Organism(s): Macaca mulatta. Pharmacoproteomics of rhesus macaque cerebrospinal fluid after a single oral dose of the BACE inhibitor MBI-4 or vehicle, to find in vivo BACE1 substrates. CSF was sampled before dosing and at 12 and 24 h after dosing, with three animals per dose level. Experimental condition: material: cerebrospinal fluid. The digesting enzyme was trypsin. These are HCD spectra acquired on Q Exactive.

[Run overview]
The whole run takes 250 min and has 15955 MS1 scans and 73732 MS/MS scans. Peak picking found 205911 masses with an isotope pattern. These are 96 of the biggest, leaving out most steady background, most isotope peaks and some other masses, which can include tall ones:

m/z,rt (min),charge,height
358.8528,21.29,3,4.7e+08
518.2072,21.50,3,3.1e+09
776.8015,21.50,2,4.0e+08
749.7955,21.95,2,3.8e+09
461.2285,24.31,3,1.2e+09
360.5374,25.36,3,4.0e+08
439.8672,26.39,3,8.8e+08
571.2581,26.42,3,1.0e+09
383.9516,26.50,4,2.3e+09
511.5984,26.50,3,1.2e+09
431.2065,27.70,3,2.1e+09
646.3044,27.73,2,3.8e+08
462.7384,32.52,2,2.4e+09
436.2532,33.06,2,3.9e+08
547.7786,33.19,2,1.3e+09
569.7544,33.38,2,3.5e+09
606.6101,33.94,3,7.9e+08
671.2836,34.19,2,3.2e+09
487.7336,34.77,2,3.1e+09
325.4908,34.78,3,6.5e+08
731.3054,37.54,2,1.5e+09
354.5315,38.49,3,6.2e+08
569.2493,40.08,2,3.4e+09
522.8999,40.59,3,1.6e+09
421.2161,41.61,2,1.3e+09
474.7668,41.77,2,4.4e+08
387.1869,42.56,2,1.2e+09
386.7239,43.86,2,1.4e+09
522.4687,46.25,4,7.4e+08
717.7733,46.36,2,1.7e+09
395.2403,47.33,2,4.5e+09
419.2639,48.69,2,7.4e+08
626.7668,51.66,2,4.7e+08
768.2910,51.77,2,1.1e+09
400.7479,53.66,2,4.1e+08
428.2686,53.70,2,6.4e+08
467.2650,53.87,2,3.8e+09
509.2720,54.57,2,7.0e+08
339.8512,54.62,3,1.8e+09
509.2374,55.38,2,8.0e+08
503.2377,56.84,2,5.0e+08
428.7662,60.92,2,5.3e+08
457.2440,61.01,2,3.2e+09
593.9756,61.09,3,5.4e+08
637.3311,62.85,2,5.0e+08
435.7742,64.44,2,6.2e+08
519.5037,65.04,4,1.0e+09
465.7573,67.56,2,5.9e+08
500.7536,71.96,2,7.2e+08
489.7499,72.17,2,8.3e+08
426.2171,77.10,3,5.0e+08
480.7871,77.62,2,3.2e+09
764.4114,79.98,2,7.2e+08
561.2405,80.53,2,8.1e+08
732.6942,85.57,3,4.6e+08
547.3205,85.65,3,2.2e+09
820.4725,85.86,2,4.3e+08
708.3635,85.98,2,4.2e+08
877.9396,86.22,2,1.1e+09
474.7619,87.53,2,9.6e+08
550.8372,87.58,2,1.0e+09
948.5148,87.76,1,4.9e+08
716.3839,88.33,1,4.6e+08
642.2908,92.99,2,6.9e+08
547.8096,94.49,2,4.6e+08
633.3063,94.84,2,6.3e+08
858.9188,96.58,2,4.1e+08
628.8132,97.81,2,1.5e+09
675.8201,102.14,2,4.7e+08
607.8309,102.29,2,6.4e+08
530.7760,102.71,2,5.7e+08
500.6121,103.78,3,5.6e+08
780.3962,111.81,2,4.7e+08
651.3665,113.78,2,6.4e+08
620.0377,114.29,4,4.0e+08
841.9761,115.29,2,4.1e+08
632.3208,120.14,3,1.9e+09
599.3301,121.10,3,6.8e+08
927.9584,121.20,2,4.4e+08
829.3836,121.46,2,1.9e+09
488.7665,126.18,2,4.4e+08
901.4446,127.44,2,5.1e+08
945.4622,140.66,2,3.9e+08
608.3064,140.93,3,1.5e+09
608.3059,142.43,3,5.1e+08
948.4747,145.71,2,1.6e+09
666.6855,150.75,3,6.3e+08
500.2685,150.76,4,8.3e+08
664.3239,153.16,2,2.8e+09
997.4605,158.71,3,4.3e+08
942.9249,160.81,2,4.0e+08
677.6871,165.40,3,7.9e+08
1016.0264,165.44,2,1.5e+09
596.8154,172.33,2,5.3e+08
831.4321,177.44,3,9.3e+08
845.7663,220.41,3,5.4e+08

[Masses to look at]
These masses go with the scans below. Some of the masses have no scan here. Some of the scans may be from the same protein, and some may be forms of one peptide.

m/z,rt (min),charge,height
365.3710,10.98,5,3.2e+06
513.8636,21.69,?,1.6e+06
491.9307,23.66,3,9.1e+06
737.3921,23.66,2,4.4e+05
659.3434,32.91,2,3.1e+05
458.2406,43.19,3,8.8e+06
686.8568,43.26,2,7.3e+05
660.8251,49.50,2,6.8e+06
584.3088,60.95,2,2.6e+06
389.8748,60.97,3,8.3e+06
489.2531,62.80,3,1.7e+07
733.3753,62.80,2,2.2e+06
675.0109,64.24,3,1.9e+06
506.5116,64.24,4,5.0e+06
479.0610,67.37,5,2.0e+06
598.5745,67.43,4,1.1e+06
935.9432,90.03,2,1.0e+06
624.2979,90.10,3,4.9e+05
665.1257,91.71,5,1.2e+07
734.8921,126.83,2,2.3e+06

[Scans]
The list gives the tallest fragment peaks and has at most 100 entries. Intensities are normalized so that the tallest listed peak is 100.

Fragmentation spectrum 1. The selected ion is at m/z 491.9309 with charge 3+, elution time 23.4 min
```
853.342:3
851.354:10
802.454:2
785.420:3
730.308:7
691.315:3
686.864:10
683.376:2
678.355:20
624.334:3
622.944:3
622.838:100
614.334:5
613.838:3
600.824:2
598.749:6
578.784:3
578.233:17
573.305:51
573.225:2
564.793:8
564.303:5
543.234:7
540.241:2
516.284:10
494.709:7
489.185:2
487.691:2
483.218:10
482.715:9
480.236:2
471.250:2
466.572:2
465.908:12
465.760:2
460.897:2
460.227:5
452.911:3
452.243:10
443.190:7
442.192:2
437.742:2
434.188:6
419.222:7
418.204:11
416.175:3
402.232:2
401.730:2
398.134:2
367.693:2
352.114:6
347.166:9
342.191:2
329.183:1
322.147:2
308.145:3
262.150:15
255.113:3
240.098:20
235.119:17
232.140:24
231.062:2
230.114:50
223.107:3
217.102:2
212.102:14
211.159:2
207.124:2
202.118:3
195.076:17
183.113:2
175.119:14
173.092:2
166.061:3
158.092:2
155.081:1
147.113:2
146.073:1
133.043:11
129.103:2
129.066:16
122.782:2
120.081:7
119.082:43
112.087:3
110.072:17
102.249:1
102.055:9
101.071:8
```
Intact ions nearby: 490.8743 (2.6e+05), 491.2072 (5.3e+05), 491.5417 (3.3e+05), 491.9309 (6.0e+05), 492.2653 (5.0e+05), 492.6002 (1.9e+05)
Match: TQVNTQTEQLRR
Reliability: 0.99
Close rivals: nothing close
From: Apolipoprotein A-IV (EGK_06926, G7NC44)
Interpreted peaks:
- y1, 175.119
- y6, 802.454
- y6²⁺, 401.730
- y7²⁺, 465.760
- y8²⁺, 516.284
- y9²⁺, 573.305
- y10²⁺, 622.838
- y11²⁺, 686.864
- b2, 230.114
- b3, 329.183
- y1-NH3, 158.092
- y6-NH3, 785.420
- y9-H2O²⁺, 564.303
- y9-NH3²⁺, 564.793
- y10-H2O²⁺, 613.838
- y11-NH3²⁺, 678.355
- b2-H2O, 212.102
- a2, 202.118
- imm. Q, 101.071
- imm. E, 102.055
- imm. R-NH3, 112.087
- y6²⁺ 13C, 402.232

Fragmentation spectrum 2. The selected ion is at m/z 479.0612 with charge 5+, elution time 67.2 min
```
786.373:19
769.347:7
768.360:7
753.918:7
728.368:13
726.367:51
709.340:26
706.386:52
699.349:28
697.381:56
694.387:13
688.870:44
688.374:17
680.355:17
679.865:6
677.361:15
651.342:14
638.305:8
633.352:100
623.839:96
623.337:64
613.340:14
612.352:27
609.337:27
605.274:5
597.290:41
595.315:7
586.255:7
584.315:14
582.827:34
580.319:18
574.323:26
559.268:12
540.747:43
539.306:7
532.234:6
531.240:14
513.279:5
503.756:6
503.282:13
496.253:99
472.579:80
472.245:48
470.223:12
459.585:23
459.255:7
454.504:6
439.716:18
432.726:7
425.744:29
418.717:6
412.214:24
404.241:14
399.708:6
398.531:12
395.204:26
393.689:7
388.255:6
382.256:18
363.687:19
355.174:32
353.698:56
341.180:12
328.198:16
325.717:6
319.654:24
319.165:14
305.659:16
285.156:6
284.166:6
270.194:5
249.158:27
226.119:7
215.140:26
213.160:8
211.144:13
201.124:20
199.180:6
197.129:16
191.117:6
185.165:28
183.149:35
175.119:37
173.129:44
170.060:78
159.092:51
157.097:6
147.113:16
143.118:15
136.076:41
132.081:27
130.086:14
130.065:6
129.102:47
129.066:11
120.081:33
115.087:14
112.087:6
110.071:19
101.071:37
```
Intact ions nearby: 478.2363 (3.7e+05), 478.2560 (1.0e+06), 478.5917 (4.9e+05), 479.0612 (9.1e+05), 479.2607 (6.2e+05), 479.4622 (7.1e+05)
Match: VLRENADSLQTSLRPHADQLK
Reliability: 0.99
Close rivals: nothing close
From: Apolipoprotein A-IV (EGK_06926, G7NC44)
Interpreted peaks:
- y1, 147.113
- y3, 388.255
- y4, 503.282
- y5, 574.323
- y9²⁺, 539.306
- y10²⁺, 582.827
- y11²⁺, 633.352
- y12²⁺, 697.381
- y13²⁺, 753.918
- b2, 213.160
- b5, 612.352
- b7²⁺, 399.708
- y1-H2O, 129.102
- y1-NH3, 130.086
- y12-H2O²⁺, 688.374
- y12-NH3²⁺, 688.870
- b5-NH3, 595.315
- a2, 185.165
- imm. Q, 101.071
- imm. H, 110.071
- imm. R-NH3, 112.087

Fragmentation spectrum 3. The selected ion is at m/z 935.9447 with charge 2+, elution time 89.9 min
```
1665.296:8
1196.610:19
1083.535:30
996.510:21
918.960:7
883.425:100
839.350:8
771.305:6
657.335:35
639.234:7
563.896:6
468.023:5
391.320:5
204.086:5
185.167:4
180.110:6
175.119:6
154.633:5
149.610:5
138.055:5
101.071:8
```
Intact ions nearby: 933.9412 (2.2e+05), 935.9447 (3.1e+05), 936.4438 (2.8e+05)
Match: ESQDNTLSLPEPEQQR
Reliability: 0.90
Close rivals: nothing close
From: Apolipoprotein A-IV (EGK_06926, G7NC44)
Interpreted peaks:
- y1, 175.119
- y5, 657.335
- y7, 883.425
- y8, 996.510
- y9, 1083.535
- y10, 1196.610
- b7-NH3, 771.305
- imm. Q, 101.071

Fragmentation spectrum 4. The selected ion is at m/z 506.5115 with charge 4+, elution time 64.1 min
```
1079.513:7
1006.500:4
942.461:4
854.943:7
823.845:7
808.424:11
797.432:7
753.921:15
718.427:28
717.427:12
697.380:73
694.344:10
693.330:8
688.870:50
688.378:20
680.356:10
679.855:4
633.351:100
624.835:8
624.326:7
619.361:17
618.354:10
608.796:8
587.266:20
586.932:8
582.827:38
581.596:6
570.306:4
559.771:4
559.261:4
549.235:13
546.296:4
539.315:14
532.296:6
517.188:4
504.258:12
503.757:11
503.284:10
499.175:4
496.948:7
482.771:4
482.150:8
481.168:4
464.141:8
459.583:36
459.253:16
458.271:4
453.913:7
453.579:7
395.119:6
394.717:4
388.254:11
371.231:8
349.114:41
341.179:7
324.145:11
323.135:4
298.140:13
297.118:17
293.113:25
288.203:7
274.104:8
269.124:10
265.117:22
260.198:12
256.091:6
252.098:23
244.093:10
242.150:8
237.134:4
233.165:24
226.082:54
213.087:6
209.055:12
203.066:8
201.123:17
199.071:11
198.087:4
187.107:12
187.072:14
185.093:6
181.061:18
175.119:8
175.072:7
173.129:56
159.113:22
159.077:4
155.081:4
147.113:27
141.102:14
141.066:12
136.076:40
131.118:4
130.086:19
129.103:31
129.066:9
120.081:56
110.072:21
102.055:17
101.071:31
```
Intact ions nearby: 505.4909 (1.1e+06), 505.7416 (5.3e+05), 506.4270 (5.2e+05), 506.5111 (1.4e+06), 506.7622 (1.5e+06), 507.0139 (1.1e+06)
Compared with scan 2, this peptide measures about 368.25 Da lighter. The peaks in common include that scan's y1, y3, y4, y9²⁺, y10²⁺, y11²⁺, y12²⁺ and y13²⁺. Shifted by that mass: that scan's b5 to 244.093 (b2 here).
Match: ENADSLQTSLRPHADQLK
Reliability: 0.99
Close rivals: nothing close
From: Apolipoprotein A-IV (EGK_06926, G7NC44)
Interpreted peaks:
- y1, 147.113
- y2, 260.198
- y3, 388.254
- y4, 503.284
- y7, 808.424
- y8²⁺, 482.771
- y9²⁺, 539.315
- y10²⁺, 582.827
- y11²⁺, 633.351
- y12²⁺, 697.380
- y13²⁺, 753.921
- y14²⁺, 797.432
- y15²⁺, 854.943
- y15³⁺, 570.306
- b2, 244.093
- b5, 517.188
- y1-H2O, 129.103
- y1-NH3, 130.086
- y3-NH3, 371.231
- y6-NH3, 694.344
- y11-NH3²⁺, 624.835
- y12-H2O²⁺, 688.378
- y12-NH3²⁺, 688.870
- b2-H2O, 226.082
- b3-H2O, 297.118
- b5-H2O, 499.175
- a1, 102.055
- internal-ADS-H2O, 256.091
- internal-ADS, 274.104
- internal-TSLR, 458.271
- imm. Q, 101.071
- imm. H, 110.072

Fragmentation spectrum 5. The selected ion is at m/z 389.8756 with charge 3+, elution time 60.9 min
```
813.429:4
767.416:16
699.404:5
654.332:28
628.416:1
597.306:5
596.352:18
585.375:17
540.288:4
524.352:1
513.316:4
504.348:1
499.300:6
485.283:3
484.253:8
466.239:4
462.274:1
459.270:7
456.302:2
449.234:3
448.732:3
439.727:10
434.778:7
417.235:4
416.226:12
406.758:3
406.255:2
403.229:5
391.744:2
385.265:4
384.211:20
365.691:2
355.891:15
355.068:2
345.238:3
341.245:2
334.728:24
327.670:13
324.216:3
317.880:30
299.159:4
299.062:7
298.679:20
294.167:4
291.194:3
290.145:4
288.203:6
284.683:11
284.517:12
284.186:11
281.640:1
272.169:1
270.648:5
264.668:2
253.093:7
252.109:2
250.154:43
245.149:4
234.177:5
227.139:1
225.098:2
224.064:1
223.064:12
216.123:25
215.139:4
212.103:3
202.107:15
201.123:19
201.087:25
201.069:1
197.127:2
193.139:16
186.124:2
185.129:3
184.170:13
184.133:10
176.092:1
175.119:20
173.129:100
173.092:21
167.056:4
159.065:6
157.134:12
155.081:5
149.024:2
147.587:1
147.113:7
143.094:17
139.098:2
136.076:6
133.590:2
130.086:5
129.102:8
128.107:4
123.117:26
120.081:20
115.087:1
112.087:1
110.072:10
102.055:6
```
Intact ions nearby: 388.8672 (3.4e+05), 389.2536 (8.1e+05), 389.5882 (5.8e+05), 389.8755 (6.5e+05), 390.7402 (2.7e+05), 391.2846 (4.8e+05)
Match: SLAELGGHLDR
Reliability: 0.99
Close rivals: nothing close
From: Apolipoprotein A-IV (EGK_06926, G7NC44)
Interpreted peaks:
- y1, 175.119
- y2, 290.145
- y3, 403.229
- y4, 540.288
- y4²⁺, 270.648
- y5, 597.306
- y5²⁺, 299.159
- y6, 654.332
- y6²⁺, 327.670
- y7, 767.416
- y7²⁺, 384.211
- y8²⁺, 448.732
- y9²⁺, 484.253
- b2, 201.123
- y8-H2O²⁺, 439.727
- a2, 173.129
- internal-GGH, 252.109
- imm. E, 102.055
- imm. H, 110.072
- imm. R-NH3, 112.087
- y8²⁺ 13C, 449.234

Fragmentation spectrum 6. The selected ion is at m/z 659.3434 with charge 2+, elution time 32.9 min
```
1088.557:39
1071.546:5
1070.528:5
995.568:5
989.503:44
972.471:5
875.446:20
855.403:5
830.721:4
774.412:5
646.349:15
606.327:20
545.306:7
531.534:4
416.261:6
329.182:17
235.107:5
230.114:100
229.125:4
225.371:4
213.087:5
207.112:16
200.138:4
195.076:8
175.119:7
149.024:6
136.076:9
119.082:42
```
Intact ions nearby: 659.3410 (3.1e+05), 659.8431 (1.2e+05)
Compared with scan 1, this peptide measures about 156.10 Da lighter. Recurring here: scan 1's b2, b3 and y1. Shifted by that mass: that scan's y6 to 646.349 (y5 here).
Match: TQVNTQTEQLR
Reliability: 0.99
Close rivals: nothing close
From: Apolipoprotein A-IV (EGK_06926, G7NC44)
Interpreted peaks:
- y1, 175.119
- y3, 416.261
- y4, 545.306
- y5, 646.349
- y6, 774.412
- y7, 875.446
- y8, 989.503
- y9, 1088.557
- b2, 230.114
- b3, 329.182
- y8-NH3, 972.471
- y9-NH3, 1071.546
- b2-NH3, 213.087

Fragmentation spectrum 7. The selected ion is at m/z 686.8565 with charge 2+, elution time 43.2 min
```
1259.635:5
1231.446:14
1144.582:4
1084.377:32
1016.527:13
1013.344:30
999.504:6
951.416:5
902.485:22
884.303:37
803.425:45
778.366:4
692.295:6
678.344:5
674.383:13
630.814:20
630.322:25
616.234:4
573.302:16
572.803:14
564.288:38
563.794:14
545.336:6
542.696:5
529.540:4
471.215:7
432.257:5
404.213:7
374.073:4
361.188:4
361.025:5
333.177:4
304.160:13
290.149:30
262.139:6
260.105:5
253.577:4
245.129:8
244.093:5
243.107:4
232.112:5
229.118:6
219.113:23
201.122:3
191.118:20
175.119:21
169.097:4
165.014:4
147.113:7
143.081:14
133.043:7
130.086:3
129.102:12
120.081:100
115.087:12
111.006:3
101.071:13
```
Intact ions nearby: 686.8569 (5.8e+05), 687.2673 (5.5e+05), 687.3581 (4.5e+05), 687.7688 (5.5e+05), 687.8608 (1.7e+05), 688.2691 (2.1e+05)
Match: IDQNVEELKER
Reliability: 0.99
Close rivals: nothing close
From: Apolipoprotein A-IV (EGK_06926, G7NC44)
Interpreted peaks:
- y1, 175.119
- y2, 304.160
- y3, 432.257
- y4, 545.336
- y5, 674.383
- y6, 803.425
- y7, 902.485
- y8, 1016.527
- y9, 1144.582
- y9²⁺, 572.803
- y10, 1259.635
- y10²⁺, 630.322
- b2, 229.118
- b4, 471.215
- y8-NH3, 999.504
- y9-H2O²⁺, 563.794
- y9-NH3²⁺, 564.288
- a2, 201.122
- precursor-NH3²⁺, 678.344
- imm. Q, 101.071
- y9²⁺ 13C, 573.302

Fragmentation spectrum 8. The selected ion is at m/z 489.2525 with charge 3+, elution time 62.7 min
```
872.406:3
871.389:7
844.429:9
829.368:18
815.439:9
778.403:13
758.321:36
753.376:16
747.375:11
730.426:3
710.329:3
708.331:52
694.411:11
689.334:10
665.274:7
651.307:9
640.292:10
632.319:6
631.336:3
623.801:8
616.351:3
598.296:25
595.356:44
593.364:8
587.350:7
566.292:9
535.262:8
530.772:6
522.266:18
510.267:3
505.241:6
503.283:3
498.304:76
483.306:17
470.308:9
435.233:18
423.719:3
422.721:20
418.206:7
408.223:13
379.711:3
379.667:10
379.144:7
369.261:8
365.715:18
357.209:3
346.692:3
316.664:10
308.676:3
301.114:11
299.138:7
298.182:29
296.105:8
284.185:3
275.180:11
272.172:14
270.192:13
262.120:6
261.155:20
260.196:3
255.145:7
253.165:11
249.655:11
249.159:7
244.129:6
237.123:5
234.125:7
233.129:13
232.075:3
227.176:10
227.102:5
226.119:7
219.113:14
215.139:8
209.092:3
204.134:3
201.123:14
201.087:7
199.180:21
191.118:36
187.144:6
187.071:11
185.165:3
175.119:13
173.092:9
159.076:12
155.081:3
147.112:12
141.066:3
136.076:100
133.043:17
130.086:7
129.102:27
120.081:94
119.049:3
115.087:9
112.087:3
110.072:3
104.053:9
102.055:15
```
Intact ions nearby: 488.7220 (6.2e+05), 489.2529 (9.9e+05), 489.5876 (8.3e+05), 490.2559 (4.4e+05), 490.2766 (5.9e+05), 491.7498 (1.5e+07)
Match: LRVEPYGENFNK
Reliability: 0.99
Close rivals: nothing close
From: Apolipoprotein A-IV (EGK_06926, G7NC44)
Interpreted peaks:
- y1, 147.112
- y2, 261.155
- y3, 408.223
- y4, 522.266
- y5, 651.307
- y6, 708.331
- y7, 871.389
- b2, 270.192
- b3, 369.261
- b4, 498.304
- b4²⁺, 249.655
- b5, 595.356
- b5²⁺, 298.182
- b6²⁺, 379.711
- b7, 815.439
- y1-H2O, 129.102
- y1-NH3, 130.086
- y2-NH3, 244.129
- y4-NH3, 505.241
- b2-NH3, 253.165
- a4, 470.308
- internal-GE-CO, 159.076
- internal-GE, 187.071
- internal-EP-H2O, 209.092
- internal-EP, 227.102
- internal-NF-CO, 234.125
- internal-NF, 262.120
- internal-GEN, 301.114
- imm. E, 102.055
- imm. R-NH3, 112.087
- imm. F, 120.081
- imm. Y, 136.076
Probably mixed in: FAC[Carbamidomethyl]YYPR [z=2] - y1 175.119, b2 219.113, y2 272.172, b3 379.144, y3 435.233, y4 598.296, y6 829.368

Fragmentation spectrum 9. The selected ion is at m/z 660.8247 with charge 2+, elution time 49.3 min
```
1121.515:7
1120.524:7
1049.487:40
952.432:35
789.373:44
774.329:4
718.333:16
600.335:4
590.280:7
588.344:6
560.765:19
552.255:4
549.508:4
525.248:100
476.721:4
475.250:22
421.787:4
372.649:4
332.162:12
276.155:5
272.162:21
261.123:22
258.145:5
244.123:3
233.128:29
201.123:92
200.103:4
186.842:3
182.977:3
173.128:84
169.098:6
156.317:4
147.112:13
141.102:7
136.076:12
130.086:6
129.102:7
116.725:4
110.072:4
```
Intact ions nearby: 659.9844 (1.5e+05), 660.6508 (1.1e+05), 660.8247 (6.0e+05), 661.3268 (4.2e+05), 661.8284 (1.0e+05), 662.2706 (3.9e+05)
Match: SLAPYAQDAQEK
Reliability: 0.99
Close rivals: nothing close
From: Apolipoprotein A-IV (EGK_06926, G7NC44)
Interpreted peaks:
- y1, 147.112
- y2, 276.155
- y4, 475.250
- y5, 590.280
- y6, 718.333
- y7, 789.373
- y8, 952.432
- y8²⁺, 476.721
- y9, 1049.487
- y9²⁺, 525.248
- y10, 1120.524
- y10²⁺, 560.765
- b2, 201.123
- b3, 272.162
- y1-H2O, 129.102
- y1-NH3, 130.086
- y2-H2O, 258.145
- y10-NH3²⁺, 552.255
- a2, 173.128
- internal-AP-CO, 141.102
- internal-AP, 169.098
- internal-AQ, 200.103
- internal-PY-CO, 233.128
- internal-PY, 261.123
- internal-APY, 332.162
- imm. Y, 136.076

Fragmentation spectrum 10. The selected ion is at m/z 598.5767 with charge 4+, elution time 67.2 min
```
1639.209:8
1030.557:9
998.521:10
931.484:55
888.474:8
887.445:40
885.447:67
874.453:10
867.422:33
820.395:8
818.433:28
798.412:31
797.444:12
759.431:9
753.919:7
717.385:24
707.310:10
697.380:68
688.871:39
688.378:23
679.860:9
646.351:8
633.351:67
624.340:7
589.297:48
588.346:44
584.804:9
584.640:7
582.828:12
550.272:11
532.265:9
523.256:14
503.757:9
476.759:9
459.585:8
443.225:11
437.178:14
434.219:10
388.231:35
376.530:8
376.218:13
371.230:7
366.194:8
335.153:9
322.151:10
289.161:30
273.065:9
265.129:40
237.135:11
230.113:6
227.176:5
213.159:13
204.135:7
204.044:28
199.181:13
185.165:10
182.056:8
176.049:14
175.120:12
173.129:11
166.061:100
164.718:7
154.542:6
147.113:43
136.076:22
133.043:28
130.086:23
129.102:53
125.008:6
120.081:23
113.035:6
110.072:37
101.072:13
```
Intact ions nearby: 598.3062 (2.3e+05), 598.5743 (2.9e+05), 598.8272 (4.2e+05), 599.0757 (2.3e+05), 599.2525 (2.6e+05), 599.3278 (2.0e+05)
Same neutral mass as scan 2, in a different charge state and at about the same time. Shared peaks include scan 2's b2, y1, y10²⁺, y11²⁺, y12²⁺ and y13²⁺.
Match: VLRENADSLQTSLRPHADQLK
Reliability: 0.90
Close rivals: nothing close
From: Apolipoprotein A-IV (EGK_06926, G7NC44)
Interpreted peaks:
- y1, 147.113
- y10²⁺, 582.828
- y11²⁺, 633.351
- y12²⁺, 697.380
- y13²⁺, 753.919
- y14²⁺, 797.444
- b2, 213.159
- b7, 798.412
- b8, 885.447
- b8²⁺, 443.225
- b9, 998.521
- y1-H2O, 129.102
- y1-NH3, 130.086
- y3-NH3, 371.230
- y11-H2O²⁺, 624.340
- y12-H2O²⁺, 688.378
- y12-NH3²⁺, 688.871
- b8-H2O, 867.422
- b8-H2O²⁺, 434.219
- a2, 185.165
- imm. Q, 101.072
- imm. H, 110.072

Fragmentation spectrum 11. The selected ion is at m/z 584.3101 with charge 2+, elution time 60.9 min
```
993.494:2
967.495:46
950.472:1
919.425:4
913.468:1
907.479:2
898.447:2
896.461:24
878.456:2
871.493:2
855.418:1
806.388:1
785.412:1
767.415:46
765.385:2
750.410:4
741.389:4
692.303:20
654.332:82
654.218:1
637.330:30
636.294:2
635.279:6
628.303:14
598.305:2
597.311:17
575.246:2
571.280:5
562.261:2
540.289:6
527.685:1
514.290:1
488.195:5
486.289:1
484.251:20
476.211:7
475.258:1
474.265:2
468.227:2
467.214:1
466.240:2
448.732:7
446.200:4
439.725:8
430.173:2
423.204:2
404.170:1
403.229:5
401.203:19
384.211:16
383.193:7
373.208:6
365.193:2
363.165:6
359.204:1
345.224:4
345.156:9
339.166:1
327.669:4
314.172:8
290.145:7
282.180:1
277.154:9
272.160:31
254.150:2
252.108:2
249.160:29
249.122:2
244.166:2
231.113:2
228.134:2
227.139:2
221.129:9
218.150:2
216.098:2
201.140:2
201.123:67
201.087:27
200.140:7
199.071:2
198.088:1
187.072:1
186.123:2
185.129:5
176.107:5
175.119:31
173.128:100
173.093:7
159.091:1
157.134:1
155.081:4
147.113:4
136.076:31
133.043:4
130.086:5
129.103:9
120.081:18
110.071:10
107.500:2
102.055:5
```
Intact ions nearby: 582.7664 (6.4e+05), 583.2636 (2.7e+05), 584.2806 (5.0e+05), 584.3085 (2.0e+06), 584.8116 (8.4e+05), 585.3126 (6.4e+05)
Same neutral mass as scan 5, in a different charge state and at about the same time. Shared peaks include that scan's y4, y5, y6, y6²⁺, y7, y7²⁺, y8²⁺ and y9²⁺.
Match: SLAELGGHLDR
Reliability: 0.99
Close rivals: nothing close
From: Apolipoprotein A-IV (EGK_06926, G7NC44)
Interpreted peaks:
- y1, 175.119
- y2, 290.145
- y3, 403.229
- y4, 540.289
- y5, 597.311
- y6, 654.332
- y6²⁺, 327.669
- y7, 767.415
- y7²⁺, 384.211
- y8, 896.461
- y8²⁺, 448.732
- y9, 967.495
- y9²⁺, 484.251
- b2, 201.123
- b3, 272.160
- b4, 401.203
- b5, 514.290
- b8, 765.385
- b8²⁺, 383.193
- b10, 993.494
- y8-H2O²⁺, 439.725
- y9-NH3, 950.472
- b3-H2O, 254.150
- a2, 173.128
- a3, 244.166
- a4, 373.208
- a5, 486.289
- internal-LA-CO, 157.134
- internal-AE-CO, 173.093
- internal-LA, 185.129
- internal-AE, 201.087
- internal-LGG, 228.134
- internal-GGH, 252.108
- internal-LAE, 314.172
- internal-LGGH, 365.193
- imm. E, 102.055
- imm. H, 110.071
Probably mixed in: FTNIGPDTM[Oxidation]R [z=2] - b2 249.122, b3 363.165, y3 423.204, y5 635.279, y6 692.303, y8 919.425

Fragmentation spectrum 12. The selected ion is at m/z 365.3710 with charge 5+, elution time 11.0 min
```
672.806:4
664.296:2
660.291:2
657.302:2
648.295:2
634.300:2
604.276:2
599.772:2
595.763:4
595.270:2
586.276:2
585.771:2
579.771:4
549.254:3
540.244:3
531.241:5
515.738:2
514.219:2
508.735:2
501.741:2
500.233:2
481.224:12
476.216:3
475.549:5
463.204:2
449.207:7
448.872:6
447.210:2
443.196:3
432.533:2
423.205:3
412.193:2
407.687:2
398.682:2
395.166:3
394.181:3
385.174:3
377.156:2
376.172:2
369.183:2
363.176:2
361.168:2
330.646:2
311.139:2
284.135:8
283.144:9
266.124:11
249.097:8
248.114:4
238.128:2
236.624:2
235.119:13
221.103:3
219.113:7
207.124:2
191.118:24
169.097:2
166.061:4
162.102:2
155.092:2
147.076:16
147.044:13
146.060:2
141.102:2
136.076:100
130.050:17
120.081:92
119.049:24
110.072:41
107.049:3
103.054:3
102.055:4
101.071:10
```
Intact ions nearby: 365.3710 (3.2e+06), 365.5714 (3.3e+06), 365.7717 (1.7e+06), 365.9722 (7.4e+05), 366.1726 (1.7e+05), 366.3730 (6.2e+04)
Match: EQQQQQEQQQQQQH
Reliability: 0.35
Close rivals: nothing close
From: Apolipoprotein A-IV (EGK_06926, G7NC44), if the peptide is right
Interpreted peaks:
- y2, 284.135
- y3, 412.193
- y4, 540.244
- y6²⁺, 398.682
- b4, 514.219
- y3-H2O, 394.181
- y3-NH3, 395.166
- a1, 102.055
- imm. H, 110.072

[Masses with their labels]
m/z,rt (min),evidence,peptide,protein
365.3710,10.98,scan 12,EQQQQQEQQQQQQH (only a guess),"Apolipoprotein A-IV (G7NC44), if the peptide is right"
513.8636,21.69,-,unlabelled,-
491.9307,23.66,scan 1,TQVNTQTEQLRR,Apolipoprotein A-IV (G7NC44)
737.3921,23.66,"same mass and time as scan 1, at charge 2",TQVNTQTEQLRR,Apolipoprotein A-IV (G7NC44)
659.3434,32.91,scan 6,TQVNTQTEQLR,Apolipoprotein A-IV (G7NC44)
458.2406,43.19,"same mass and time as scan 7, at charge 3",IDQNVEELKER,Apolipoprotein A-IV (G7NC44)
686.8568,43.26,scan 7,IDQNVEELKER,Apolipoprotein A-IV (G7NC44)
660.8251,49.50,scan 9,SLAPYAQDAQEK,Apolipoprotein A-IV (G7NC44)
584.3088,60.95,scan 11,SLAELGGHLDR,Apolipoprotein A-IV (G7NC44)
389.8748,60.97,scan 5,SLAELGGHLDR,Apolipoprotein A-IV (G7NC44)
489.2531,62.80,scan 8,LRVEPYGENFNK,Apolipoprotein A-IV (G7NC44)
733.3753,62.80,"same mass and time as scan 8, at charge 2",LRVEPYGENFNK,Apolipoprotein A-IV (G7NC44)
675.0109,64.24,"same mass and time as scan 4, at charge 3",ENADSLQTSLRPHADQLK,Apolipoprotein A-IV (G7NC44)
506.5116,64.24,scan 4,ENADSLQTSLRPHADQLK,Apolipoprotein A-IV (G7NC44)
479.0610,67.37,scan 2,VLRENADSLQTSLRPHADQLK,Apolipoprotein A-IV (G7NC44)
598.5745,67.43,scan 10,VLRENADSLQTSLRPHADQLK,Apolipoprotein A-IV (G7NC44)
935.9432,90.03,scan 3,ESQDNTLSLPEPEQQR,Apolipoprotein A-IV (G7NC44)
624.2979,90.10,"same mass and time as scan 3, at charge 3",ESQDNTLSLPEPEQQR,Apolipoprotein A-IV (G7NC44)
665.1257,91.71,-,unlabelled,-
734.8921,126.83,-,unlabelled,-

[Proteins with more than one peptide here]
- Scans 1, 2, 3, 4, 5, 6, 7, 8, 9, 10 and 11: 9 peptides of Apolipoprotein A-IV (EGK_06926, G7NC44). These scans cover residues 144-155, 167-187, 190-200, 222-233, 288-298, 305-316 and 362-377 of its 407 residues. Scan 12 may belong here too.